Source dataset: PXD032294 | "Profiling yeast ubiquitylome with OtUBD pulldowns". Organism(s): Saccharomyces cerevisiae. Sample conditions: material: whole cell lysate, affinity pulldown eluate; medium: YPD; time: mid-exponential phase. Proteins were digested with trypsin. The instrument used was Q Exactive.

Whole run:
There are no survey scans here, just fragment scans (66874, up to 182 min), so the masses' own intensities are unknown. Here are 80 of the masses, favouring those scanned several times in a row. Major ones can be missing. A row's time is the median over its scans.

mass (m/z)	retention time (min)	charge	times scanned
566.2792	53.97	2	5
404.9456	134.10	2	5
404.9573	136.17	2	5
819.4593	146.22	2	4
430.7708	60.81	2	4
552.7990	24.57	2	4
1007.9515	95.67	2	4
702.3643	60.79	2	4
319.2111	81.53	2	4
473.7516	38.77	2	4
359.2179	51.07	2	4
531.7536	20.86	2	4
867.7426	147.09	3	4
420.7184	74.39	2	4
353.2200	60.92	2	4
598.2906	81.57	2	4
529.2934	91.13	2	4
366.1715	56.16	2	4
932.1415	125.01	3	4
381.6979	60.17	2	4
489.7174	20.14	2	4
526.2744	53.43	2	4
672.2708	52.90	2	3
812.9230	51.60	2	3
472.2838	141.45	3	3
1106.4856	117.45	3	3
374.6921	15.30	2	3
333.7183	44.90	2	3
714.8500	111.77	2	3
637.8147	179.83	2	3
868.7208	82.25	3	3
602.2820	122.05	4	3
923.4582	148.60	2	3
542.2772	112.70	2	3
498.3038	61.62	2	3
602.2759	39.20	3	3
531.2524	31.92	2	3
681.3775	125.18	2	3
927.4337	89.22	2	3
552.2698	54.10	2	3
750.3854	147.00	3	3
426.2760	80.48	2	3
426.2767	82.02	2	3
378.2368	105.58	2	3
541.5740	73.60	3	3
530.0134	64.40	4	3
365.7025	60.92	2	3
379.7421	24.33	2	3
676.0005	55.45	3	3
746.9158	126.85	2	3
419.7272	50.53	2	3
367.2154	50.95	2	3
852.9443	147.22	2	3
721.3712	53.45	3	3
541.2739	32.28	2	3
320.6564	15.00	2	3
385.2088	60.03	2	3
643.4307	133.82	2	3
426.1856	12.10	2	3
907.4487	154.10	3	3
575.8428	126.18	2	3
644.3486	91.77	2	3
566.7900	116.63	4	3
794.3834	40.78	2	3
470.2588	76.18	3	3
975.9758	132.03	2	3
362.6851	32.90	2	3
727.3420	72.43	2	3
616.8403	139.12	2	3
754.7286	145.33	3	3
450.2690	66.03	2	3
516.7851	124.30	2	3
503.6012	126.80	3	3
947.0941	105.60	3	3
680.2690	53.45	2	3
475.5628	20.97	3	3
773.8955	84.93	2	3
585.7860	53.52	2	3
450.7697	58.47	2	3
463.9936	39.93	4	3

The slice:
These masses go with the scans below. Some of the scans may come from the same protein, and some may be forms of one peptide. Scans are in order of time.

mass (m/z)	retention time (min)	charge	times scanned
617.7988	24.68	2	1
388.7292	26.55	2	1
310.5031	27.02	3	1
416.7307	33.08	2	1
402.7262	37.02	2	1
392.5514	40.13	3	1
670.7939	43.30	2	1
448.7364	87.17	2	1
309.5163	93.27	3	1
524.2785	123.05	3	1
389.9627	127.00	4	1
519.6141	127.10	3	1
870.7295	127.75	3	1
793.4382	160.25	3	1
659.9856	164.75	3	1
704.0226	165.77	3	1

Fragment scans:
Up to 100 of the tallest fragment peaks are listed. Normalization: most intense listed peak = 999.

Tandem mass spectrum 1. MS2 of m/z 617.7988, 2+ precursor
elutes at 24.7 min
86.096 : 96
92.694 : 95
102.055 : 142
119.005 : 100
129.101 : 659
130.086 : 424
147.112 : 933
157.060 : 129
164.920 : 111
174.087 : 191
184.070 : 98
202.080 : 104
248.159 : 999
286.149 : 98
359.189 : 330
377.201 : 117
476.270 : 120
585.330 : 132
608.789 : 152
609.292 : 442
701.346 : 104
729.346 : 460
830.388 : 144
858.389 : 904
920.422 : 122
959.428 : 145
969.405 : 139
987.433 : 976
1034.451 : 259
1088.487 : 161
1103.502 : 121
Possible identities: {"ERDSQLEETK": "99%"}
Ions assigned:
y2	248.159
b8	987.433
y1	147.112
b7	858.389
y1-H2O	129.101
b6	729.346
y1-NH3	130.086
y3-H2O	359.189
b9	1088.487
parent-H2O 2+	608.789
a1	102.055
y3	377.201
b2	286.149
imm. L/I	86.096

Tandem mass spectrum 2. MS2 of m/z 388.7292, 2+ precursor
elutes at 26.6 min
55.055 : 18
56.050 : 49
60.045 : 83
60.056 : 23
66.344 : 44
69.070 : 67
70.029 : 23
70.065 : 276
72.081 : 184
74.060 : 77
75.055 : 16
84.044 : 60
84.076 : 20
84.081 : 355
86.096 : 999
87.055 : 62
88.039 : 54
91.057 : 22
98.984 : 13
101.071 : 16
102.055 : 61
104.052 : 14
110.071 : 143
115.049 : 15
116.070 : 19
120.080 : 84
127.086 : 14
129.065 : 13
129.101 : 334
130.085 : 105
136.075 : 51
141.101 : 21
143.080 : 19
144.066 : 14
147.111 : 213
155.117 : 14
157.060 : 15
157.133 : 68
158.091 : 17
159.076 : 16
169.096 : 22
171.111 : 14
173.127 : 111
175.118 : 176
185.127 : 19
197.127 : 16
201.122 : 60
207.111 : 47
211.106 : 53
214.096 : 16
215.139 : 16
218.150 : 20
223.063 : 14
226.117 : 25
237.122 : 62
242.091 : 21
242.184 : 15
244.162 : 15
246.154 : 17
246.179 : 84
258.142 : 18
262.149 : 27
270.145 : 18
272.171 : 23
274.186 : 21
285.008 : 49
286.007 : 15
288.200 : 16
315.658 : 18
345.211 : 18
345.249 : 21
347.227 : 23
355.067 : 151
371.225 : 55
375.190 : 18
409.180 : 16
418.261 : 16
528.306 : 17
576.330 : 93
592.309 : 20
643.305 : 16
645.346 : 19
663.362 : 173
Possible identities: {"ISSAATVK": "99%"}
Ions assigned:
imm. L/I	86.096
imm. K-NH3	84.081
y1-H2O	129.101
y1	147.111
imm. V	72.081
y7	663.362
a2	173.127
y1-NH3	130.085
y6	576.330
y2	246.179
imm. S	60.045
imm. T	74.060
b2	201.122
y3	347.227
y7-H2O	645.346
b3-H2O	270.145
y4	418.261

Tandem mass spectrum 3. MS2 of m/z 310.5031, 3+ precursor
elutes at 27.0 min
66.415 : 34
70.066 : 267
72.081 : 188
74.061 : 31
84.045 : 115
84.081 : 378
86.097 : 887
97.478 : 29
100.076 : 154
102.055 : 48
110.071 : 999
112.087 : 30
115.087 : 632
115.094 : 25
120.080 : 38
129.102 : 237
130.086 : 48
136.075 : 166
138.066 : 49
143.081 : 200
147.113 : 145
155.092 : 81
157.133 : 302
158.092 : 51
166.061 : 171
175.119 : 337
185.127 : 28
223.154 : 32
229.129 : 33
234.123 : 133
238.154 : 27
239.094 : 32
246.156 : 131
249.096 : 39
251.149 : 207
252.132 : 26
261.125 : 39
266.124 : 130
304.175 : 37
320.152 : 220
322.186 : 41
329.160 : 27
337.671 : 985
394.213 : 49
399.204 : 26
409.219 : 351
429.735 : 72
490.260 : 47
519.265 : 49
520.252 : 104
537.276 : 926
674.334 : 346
Possible identities: {"AAIHQYAR": "99%"}
Ions assigned:
imm. H	110.071
y5 2+	337.671
y4	537.276
imm. L/I	86.097
a2	115.087
y3	409.219
y5	674.334
y1	175.119
AI-CO internal	157.133
IH internal	251.149
b2	143.081
imm. Y	136.075
y2	246.156
HQ internal	266.124
imm. Q-NH3	84.045
y4-NH3	520.252
y7 2+	429.735
y1-NH3	158.092
y4-H2O	519.265
y6 2+	394.213
AIH internal	322.186
y2-NH3	229.129
IH-CO internal	223.154
imm. R-NH3	112.087
AI internal	185.127
b3-H2O	238.154
y5-NH3 2+	329.160

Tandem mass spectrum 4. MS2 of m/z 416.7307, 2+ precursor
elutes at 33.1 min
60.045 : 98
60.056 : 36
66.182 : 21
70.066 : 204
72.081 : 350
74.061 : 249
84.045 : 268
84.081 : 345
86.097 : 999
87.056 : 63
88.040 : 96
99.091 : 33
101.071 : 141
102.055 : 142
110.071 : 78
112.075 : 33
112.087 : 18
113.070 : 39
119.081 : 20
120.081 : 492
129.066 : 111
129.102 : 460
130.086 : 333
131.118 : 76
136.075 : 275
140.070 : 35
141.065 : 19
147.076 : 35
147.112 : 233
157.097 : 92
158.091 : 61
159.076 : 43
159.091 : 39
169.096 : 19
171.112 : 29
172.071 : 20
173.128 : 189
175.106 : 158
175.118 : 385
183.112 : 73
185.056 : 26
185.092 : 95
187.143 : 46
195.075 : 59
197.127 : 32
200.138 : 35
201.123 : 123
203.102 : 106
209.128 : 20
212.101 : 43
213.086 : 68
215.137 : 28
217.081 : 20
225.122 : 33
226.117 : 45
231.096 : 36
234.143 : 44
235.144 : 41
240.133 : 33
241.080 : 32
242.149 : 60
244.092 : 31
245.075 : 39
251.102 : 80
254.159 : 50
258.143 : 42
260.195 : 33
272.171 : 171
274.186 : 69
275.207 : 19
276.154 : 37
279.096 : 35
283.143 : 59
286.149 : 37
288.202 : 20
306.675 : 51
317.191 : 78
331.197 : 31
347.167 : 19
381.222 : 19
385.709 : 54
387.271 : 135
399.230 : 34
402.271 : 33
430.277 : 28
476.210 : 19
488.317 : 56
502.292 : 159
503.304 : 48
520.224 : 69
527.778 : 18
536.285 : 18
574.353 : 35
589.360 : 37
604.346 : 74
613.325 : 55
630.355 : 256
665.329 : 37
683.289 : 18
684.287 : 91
Possible identities: {"TTQDIVR": "99%"}
Ions assigned:
imm. L/I	86.097
y1	175.118
imm. V	72.081
imm. Q-NH3	84.045
y5	630.355
a1	74.061
y4	502.292
a2	175.106
imm. Q	101.071
y3	387.271
b2	203.102
imm. D	88.040
b2-H2O	185.092
y2	274.186
y1-NH3	158.091
y5-NH3	613.325
y5-H2O 2+	306.675
imm. R-NH3	112.087

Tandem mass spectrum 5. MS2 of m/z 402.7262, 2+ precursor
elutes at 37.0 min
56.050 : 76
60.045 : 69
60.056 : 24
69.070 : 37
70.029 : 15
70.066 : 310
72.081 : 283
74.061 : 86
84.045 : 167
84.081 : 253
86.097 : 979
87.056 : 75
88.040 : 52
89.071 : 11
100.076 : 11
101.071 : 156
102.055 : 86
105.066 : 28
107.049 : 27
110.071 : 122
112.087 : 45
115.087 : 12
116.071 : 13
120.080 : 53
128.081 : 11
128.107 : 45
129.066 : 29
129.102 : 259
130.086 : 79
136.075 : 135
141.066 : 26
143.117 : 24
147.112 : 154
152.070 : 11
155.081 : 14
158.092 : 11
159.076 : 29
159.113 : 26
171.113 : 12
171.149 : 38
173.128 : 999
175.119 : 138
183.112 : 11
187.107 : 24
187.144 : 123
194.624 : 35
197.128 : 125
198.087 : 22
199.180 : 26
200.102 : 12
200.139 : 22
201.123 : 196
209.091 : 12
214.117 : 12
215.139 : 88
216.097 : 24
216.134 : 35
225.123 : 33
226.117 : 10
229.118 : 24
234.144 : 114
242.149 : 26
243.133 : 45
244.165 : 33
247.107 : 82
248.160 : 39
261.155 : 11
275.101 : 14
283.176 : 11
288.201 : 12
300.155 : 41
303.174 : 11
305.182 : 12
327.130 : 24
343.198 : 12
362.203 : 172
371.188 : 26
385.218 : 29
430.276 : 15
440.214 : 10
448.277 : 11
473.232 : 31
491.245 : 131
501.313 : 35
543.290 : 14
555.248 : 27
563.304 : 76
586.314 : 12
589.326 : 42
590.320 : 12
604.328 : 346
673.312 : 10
Possible identities: {"SIIEGASK": "99%"}
Ions assigned:
a2	173.128
imm. L/I	86.097
y6	604.328
y1-H2O	129.102
imm. K-NH3	84.081
b2	201.123
y4	362.203
imm. E-H2O	84.045
GA-CO internal	101.071
y1	147.112
y5	491.245
y2	234.144
IE-CO internal	215.139
imm. E	102.055
y1-NH3	130.086
a1	60.045
IE internal	243.133
IEG internal	300.155
y2-H2O	216.134
IE-H2O internal	225.123
y5-H2O	473.232
AS internal	159.076
GA internal	129.066
AS-H2O internal	141.066
GAS internal	216.097
GAS-H2O internal	198.087
y6-H2O	586.314
y3	305.182
b2-H2O	183.112

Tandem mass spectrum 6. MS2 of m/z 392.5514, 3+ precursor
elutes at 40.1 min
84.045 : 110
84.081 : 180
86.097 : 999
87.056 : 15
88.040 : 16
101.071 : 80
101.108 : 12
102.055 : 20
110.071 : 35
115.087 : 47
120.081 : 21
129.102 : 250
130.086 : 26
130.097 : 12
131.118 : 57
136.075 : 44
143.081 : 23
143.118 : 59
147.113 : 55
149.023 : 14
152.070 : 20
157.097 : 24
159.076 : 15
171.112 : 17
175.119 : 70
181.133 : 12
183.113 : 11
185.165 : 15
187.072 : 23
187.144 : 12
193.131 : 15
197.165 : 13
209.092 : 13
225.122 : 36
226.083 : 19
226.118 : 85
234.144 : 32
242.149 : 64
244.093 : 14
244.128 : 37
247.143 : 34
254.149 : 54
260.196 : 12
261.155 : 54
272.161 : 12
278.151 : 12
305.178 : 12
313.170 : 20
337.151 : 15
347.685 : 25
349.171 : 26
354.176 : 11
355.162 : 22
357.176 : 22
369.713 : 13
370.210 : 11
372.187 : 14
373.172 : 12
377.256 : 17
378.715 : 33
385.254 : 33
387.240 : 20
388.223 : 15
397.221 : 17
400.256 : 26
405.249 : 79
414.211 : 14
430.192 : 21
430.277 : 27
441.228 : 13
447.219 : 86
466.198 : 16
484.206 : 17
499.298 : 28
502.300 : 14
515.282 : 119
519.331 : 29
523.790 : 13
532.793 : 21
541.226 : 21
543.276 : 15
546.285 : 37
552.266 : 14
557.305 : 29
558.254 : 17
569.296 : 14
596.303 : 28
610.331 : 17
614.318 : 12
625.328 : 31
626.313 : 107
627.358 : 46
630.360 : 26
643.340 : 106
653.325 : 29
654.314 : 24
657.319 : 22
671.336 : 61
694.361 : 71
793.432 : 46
Possible identities: {"KIYPQVGENK": "99%"}
Ions assigned:
imm. L/I	86.097
y1-H2O	129.102
imm. K-NH3	84.081
imm. E-H2O	84.045
y4	447.219
imm. Q	101.071
b3	405.249
y1	147.113
y2	261.155
imm. Y	136.075
y2-NH3	244.128
y5	546.285
b5	630.360
y1-NH3	130.086
y6-NH3	657.319
y4-NH3	430.192
b3-H2O	387.240
imm. E	102.055
a3	377.256
imm. N	87.056
b3-NH3	388.223
y3-H2O	372.187
b4	502.300
a1	101.108
y3-NH3	373.172

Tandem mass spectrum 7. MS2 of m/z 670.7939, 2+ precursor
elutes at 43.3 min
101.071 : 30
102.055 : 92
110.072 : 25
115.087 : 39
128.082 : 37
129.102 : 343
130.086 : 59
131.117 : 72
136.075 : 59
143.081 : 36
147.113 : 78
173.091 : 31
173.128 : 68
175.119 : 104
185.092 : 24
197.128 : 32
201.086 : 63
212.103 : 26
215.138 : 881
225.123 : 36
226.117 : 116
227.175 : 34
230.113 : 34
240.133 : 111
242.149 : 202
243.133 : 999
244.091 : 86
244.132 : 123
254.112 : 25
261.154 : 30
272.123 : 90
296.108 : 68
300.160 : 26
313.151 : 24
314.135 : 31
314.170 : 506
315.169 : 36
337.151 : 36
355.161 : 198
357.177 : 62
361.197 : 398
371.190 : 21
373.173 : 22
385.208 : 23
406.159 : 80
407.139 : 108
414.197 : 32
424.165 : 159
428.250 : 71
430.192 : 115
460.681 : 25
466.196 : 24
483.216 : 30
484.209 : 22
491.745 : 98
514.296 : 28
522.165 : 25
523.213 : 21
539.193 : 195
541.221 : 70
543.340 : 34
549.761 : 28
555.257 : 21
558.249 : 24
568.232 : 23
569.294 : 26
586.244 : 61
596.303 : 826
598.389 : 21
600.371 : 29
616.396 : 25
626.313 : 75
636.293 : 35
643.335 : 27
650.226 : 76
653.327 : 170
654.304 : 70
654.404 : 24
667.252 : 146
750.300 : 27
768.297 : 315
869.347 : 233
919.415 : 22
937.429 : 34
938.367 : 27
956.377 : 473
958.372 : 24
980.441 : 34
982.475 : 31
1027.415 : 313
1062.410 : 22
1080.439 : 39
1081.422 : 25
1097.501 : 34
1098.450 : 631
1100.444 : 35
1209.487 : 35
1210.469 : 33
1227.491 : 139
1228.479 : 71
Possible identities: {"IEAASTTQDQC(+45.99)K": "99%"}
Ions assigned:
b2	243.133
a2	215.138
y10	1098.450
b3	314.170
y8	956.377
y1-H2O	129.102
y6	768.297
y9	1027.415
y7	869.347
y4	539.193
y3	424.165
y5	667.252
y11	1227.491
y3-NH3	407.139
imm. E	102.055
EAA internal	272.123
QD internal	244.091
y3-H2O	406.159
y1	147.113
y5-NH3	650.226
y10-NH3 2+	541.221
y2	296.108
EA internal	201.086
y1-NH3	130.086
y10-H2O	1080.439
AA-CO internal	115.087
b2-H2O	225.123
AA internal	143.081
y11-H2O	1209.487
TQ internal	230.113
y11-NH3	1210.469
EA-CO internal	173.091
imm. Q	101.071
y8-H2O	938.367
TQ-H2O internal	212.103
y4-NH3	522.165
EAA-H2O internal	254.112
y10-NH3	1081.422
b4	385.208

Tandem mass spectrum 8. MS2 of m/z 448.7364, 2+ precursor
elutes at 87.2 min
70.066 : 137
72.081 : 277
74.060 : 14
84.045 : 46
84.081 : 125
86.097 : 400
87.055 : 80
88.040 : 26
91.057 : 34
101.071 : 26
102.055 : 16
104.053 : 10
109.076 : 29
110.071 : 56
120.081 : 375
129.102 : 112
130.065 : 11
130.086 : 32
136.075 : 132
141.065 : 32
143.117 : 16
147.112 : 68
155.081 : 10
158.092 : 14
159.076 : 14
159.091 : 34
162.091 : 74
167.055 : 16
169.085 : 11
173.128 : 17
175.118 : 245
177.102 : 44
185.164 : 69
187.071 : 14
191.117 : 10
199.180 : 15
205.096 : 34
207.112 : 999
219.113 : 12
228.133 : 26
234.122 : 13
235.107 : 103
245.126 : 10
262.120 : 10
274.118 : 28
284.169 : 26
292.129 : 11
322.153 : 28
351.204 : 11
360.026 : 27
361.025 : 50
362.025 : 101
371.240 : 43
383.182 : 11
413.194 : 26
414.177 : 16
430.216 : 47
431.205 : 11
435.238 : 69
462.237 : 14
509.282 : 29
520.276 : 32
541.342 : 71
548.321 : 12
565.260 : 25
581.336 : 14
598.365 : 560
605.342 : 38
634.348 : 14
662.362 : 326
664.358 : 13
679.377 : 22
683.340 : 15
Possible identities: {"SFGGLLM(+15.99)R": "99%"}
Ions assigned:
a2	207.112
y6-CH4SO	598.365
imm. L/I	86.097
imm. F	120.081
y6	662.362
y1	175.118
b2	235.107
y5-CH4SO	541.342
y3	435.238
FG-CO internal	177.102
y3-CH4SO	371.240
y5	605.342
FG internal	205.096
b3-H2O	274.118
y2	322.153
GGL internal	228.133
y1-NH3	158.092
b5	462.237
y4	548.321
b3	292.129
FGG internal	262.120
imm. M	104.053

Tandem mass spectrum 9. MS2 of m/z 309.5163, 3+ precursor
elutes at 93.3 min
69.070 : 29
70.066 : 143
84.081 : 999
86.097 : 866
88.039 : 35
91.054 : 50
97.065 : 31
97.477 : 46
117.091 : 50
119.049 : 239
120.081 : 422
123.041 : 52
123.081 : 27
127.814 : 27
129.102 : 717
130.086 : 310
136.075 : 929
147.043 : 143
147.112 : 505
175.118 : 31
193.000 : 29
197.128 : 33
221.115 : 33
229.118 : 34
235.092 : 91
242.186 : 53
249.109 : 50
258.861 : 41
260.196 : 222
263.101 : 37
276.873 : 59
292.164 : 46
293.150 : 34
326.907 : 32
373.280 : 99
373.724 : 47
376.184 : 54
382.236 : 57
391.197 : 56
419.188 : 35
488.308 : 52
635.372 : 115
Possible identities: {"YKFDLLK": "99%"}
Ions assigned:
imm. K-NH3	84.081
imm. Y	136.075
imm. L/I	86.097
y1-H2O	129.102
y1	147.112
imm. F	120.081
y1-NH3	130.086
y2	260.196
y5	635.372
y3	373.280
y6 2+	382.236
KFD internal	391.197
FDL internal	376.184
y2-H2O	242.186
y4	488.308
y6-NH3 2+	373.724
b2	292.164
FD internal	263.101
imm. D	88.039
DL internal	229.118

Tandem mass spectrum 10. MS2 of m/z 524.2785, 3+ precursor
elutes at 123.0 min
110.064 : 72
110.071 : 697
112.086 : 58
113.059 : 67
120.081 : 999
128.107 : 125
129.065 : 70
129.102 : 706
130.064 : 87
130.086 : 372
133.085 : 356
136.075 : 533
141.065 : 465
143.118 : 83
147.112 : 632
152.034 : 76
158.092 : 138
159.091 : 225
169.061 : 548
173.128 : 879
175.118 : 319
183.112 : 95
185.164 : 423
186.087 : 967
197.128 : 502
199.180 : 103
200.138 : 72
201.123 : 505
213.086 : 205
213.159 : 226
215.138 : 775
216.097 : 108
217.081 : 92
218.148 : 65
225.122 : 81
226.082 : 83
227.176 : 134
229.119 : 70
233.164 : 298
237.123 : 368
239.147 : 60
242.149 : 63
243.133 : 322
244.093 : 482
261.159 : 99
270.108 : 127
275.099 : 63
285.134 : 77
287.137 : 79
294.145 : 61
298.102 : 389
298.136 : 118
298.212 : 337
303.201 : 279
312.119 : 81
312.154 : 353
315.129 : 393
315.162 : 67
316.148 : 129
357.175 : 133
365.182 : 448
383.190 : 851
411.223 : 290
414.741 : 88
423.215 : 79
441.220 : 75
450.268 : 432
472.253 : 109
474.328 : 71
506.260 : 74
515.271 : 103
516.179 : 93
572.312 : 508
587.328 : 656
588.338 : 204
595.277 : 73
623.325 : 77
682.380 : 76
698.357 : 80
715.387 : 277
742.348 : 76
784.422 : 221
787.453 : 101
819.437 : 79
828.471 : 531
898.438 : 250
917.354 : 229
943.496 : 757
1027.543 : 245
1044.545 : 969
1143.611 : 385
Possible identities: {"ANEIVTDLQHFGVK": "99%"}
Ions assigned:
imm. F	120.081
y9	1044.545
b2	186.087
VT-CO internal	173.128
EI-CO internal	215.138
y8	943.496
y1-H2O	129.102
imm. H	110.071
y5	587.328
y1	147.112
b2-NH3	169.061
y7	828.471
y10 2+	572.312
VT internal	201.123
NE internal	244.093
y4	450.268
IV-CO internal	185.164
b3	315.129
b3-NH3	298.102
y10	1143.611
y1-NH3	130.086
EI internal	243.133
y3	303.201
y6	715.387
IV internal	213.159
a2	158.092
NEI internal	357.175
VTD internal	316.148
y8 2+	472.253
NE-CO internal	216.097
VT-H2O internal	183.112
TD internal	217.081
y7 2+	414.741
NE-H2O internal	226.082
EI-H2O internal	225.122
y6-NH3	698.357
a3	287.137
HF internal	285.134
HFGV internal	441.220
DL internal	229.119
LQ internal	242.149

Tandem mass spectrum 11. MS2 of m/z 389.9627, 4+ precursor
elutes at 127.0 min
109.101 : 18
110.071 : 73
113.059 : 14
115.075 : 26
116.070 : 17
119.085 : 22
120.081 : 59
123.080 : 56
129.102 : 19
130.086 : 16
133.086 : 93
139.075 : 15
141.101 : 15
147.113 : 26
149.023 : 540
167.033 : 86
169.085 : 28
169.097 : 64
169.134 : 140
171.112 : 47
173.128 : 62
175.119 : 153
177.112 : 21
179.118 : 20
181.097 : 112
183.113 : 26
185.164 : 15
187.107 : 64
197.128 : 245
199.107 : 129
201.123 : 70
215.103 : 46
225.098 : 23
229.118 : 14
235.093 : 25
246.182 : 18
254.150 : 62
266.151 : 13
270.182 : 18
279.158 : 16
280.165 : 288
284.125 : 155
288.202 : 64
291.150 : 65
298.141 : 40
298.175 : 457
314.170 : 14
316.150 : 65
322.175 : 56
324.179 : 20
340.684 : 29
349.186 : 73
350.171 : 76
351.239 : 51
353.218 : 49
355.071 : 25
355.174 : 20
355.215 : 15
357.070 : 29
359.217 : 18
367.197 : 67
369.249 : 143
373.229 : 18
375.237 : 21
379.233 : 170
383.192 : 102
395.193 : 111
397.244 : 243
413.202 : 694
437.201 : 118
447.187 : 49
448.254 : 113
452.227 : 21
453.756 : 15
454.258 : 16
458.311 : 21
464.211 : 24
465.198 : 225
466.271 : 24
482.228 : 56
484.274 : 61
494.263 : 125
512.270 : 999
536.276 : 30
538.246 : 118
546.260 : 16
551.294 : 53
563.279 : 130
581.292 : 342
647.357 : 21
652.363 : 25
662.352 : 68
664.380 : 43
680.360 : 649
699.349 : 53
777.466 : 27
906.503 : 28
Possible identities: {"KLHLGDLEITC(+45.99)IR": "90%"}
Ions assigned:
y10-NH3 2+	581.292
y1	175.119
y3	437.201
y4	538.246
imm. H	110.071
y2	288.202
b6	664.380
b8	906.503
b7	777.466
b6-NH3	647.357
b6-NH3 2+	324.179
b8 2+ 13C	454.258
b8 2+	453.756

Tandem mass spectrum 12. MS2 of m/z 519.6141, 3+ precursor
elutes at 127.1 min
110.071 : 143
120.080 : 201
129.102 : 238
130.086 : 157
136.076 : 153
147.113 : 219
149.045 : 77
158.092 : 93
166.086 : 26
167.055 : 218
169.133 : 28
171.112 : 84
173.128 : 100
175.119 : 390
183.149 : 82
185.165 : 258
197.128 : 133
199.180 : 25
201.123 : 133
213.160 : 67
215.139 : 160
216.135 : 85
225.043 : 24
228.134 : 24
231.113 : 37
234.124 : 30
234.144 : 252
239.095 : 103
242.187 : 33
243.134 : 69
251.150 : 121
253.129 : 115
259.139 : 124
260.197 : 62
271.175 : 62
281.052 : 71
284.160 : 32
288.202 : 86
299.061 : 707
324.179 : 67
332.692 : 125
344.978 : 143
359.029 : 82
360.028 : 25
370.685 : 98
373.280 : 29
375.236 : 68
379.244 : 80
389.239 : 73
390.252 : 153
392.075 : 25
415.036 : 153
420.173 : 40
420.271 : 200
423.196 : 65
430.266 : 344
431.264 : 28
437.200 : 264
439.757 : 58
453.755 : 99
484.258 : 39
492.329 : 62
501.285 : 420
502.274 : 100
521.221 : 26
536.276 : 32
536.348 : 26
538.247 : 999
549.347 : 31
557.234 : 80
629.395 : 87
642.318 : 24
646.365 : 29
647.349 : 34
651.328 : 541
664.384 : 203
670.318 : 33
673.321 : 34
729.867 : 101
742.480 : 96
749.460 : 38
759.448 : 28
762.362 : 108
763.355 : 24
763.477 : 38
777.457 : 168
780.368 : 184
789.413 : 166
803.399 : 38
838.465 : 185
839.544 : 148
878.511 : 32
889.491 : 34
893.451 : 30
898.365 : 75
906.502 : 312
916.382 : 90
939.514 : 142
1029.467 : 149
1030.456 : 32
The same neutral mass as scan 11, in a different charge state and at about the same time. Recurring here: scan 11's b6, b7, b8, b8 2+, y1, y2, y3 and y4.
Possible identities: {"KLHLGDLEITC(+45.99)IR": "99%"}
Ions assigned:
y4	538.247
y5	651.328
b9-H2O 2+	501.285
y1	175.119
b8	906.502
y3	437.200
b6	664.384
y6	780.368
b7	777.457
imm. H	110.071
b6 2+	332.692
y6-H2O	762.362
b8 2+	453.755
y1-NH3	158.092
y2	288.202
b3	379.244
b7 2+	389.239
b6-NH3 2+	324.179
HLGD internal	423.196
b4	492.329
y2-NH3	271.175
y3-NH3	420.173
b6-NH3	647.349
b2	242.187
a8	878.511
b5	549.347
y7	893.451
b6-H2O	646.365
b7-H2O	759.448
y4-NH3	521.221
y6-NH3	763.355

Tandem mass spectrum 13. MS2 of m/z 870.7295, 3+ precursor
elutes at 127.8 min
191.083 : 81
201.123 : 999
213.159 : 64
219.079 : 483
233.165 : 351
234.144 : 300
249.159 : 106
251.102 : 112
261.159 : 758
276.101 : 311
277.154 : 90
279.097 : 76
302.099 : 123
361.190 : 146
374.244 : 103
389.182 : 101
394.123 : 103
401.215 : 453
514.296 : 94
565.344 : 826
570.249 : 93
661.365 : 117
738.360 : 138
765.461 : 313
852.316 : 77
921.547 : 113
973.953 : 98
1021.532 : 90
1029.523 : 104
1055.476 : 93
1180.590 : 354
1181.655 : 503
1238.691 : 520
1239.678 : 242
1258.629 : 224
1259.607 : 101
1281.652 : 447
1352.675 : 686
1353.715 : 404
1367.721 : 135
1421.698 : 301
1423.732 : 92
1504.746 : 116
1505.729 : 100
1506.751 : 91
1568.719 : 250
Possible identities: {"SLADDYDYVM(+15.99)YGTAYKFEEVSK": "90%"}
Ions assigned:
b2	201.123
y12	1421.698
y2	234.144
y13	1568.719
y11	1258.629
y6	738.360
ADD internal	302.099
y8	1029.523
DDY internal	394.123

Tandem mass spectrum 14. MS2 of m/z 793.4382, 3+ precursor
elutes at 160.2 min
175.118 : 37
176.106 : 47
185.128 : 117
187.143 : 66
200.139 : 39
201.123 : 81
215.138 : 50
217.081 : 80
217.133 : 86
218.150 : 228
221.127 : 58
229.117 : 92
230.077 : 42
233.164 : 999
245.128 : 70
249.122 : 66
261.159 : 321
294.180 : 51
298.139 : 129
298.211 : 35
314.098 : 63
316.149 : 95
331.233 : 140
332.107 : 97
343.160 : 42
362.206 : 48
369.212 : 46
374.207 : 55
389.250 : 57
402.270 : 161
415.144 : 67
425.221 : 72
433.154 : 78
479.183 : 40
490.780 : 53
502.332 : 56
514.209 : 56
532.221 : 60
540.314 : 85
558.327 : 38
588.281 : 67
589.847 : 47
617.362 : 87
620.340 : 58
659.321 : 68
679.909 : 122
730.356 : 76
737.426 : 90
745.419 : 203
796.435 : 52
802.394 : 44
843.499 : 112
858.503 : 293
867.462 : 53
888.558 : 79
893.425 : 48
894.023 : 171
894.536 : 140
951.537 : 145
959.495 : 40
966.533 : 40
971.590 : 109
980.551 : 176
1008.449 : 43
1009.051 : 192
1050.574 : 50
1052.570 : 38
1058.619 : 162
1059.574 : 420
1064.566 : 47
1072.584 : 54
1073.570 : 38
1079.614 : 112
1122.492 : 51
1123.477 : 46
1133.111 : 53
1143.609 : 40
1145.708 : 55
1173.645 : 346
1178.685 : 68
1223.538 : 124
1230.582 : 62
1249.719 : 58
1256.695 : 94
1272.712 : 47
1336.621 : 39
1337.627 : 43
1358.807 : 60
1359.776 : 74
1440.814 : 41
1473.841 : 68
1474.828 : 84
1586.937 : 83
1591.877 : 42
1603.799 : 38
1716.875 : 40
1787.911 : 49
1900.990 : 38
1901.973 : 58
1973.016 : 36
Possible identities: {"LFTDDTVLDNVTRPYLIALAK": "99%"}
Ions assigned:
a2	233.164
y19 2+	1059.574
b2	261.159
y2	218.150
y18 2+	1009.051
y16 2+	894.023
y4	402.270
y17 2+	951.537
y3	331.233
DTV-H2O internal	298.139
y12 2+	679.909
y15 2+	843.499
TDD internal	332.107
DTV internal	316.149
y13 2+	737.426
y14	1586.937
y2-NH3	201.123
y8	888.558
TDDT internal	433.154
y13	1473.841
TDD-H2O internal	314.098
y12	1358.807
PYL internal	374.207
y10	1145.708
y20 2+	1133.111
y19-H2O 2+	1050.574
b3	362.206
LDN internal	343.160
y2-H2O	200.139
PYLIA internal	558.327
LIA internal	298.211

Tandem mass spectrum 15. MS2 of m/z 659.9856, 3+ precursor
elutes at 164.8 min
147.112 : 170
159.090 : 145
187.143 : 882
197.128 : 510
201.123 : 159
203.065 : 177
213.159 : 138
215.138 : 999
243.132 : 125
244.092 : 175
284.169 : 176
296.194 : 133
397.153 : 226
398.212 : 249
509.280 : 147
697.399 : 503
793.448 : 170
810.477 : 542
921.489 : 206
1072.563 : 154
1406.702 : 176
Possible identities: {"ELSDQAFDC(+45.99)IISLVNHK": "90%"}
Ions assigned:
a2	215.138
y7	810.477
y6	697.399
y3	398.212
SD internal	203.065
y2	284.169
DQ internal	244.092
y1	147.112
y7-NH3	793.448
LS internal	201.123
y9	1072.563
LV internal	213.159
b2	243.132

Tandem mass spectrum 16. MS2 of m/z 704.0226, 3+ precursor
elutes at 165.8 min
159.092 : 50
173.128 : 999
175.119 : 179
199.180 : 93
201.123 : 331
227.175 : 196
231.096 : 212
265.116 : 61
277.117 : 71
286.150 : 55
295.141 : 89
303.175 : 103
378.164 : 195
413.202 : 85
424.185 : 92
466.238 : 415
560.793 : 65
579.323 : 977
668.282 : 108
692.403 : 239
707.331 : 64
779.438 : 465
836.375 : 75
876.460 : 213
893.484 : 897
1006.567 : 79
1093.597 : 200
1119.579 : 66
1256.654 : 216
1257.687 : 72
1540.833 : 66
Possible identities: {"TVTEFFEYSINSILYQR": "99%"}
Ions assigned:
a2	173.128
y4	579.323
y7	893.484
y6	779.438
y3	466.238
b2	201.123
y5	692.403
y10	1256.654
y7-NH3	876.460
TE internal	231.096
y9	1093.597
IL internal	227.175
TEF internal	378.164
y1	175.119
y2	303.175
IL-CO internal	199.180
EFF internal	424.185
FF internal	295.141
b4-H2O	413.202
y8	1006.567
b7-H2O	836.375
EF internal	277.117
b6-H2O	707.331
y2-NH3	286.150

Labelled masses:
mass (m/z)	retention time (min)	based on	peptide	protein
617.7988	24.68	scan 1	ERDSQLEETK	PAB1
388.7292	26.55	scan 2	ISSAATVK	BZZ1
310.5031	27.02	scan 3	AAIHQYAR	AYR1
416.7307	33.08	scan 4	TTQDIVR	YLH47
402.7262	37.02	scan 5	SIIEGASK	THR4
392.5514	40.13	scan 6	KIYPQVGENK	GLO2
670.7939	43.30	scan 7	IEAASTTQDQC(+45.99)K	RPB8
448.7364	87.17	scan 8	SFGGLLM(+15.99)R	RPB8
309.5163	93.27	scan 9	YKFDLLK	TRS130
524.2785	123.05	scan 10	ANEIVTDLQHFGVK	APL1
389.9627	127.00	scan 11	KLHLGDLEITC(+45.99)IR	GLO2
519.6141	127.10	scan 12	KLHLGDLEITC(+45.99)IR	GLO2
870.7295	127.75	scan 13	SLADDYDYVM(+15.99)YGTAYKFEEVSK	RPB8
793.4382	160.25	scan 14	LFTDDTVLDNVTRPYLIALAK	YLH47
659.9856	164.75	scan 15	ELSDQAFDC(+45.99)IISLVNHK	APL1
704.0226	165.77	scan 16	TVTEFFEYSINSILYQR	MAD2

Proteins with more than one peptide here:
- Scans 4 and 14: 2 peptides of LETM1 domain-containing protein YLH47, mitochondrial (YLH47, Q06493). These scans cover residues 130-136 and 237-257 of its 454 residues.
- Scans 6, 11 and 12: 2 peptides of Hydroxyacylglutathione hydrolase, cytoplasmic isozyme (GLO2, Q05584). These scans cover residues 105-117 and 200-209 of its 274 residues.
- Scans 7, 8 and 13: 3 peptides of DNA-directed RNA polymerases I, II, and III subunit RPABC3 (RPB8, P20436). These scans cover residues 26-37, 88-109 and 117-124 of its 146 residues.
- Scans 10 and 15: 2 peptides of AP-2 complex subunit beta (APL1, P27351). These scans cover residues 12-25 and 124-140 of its 700 residues.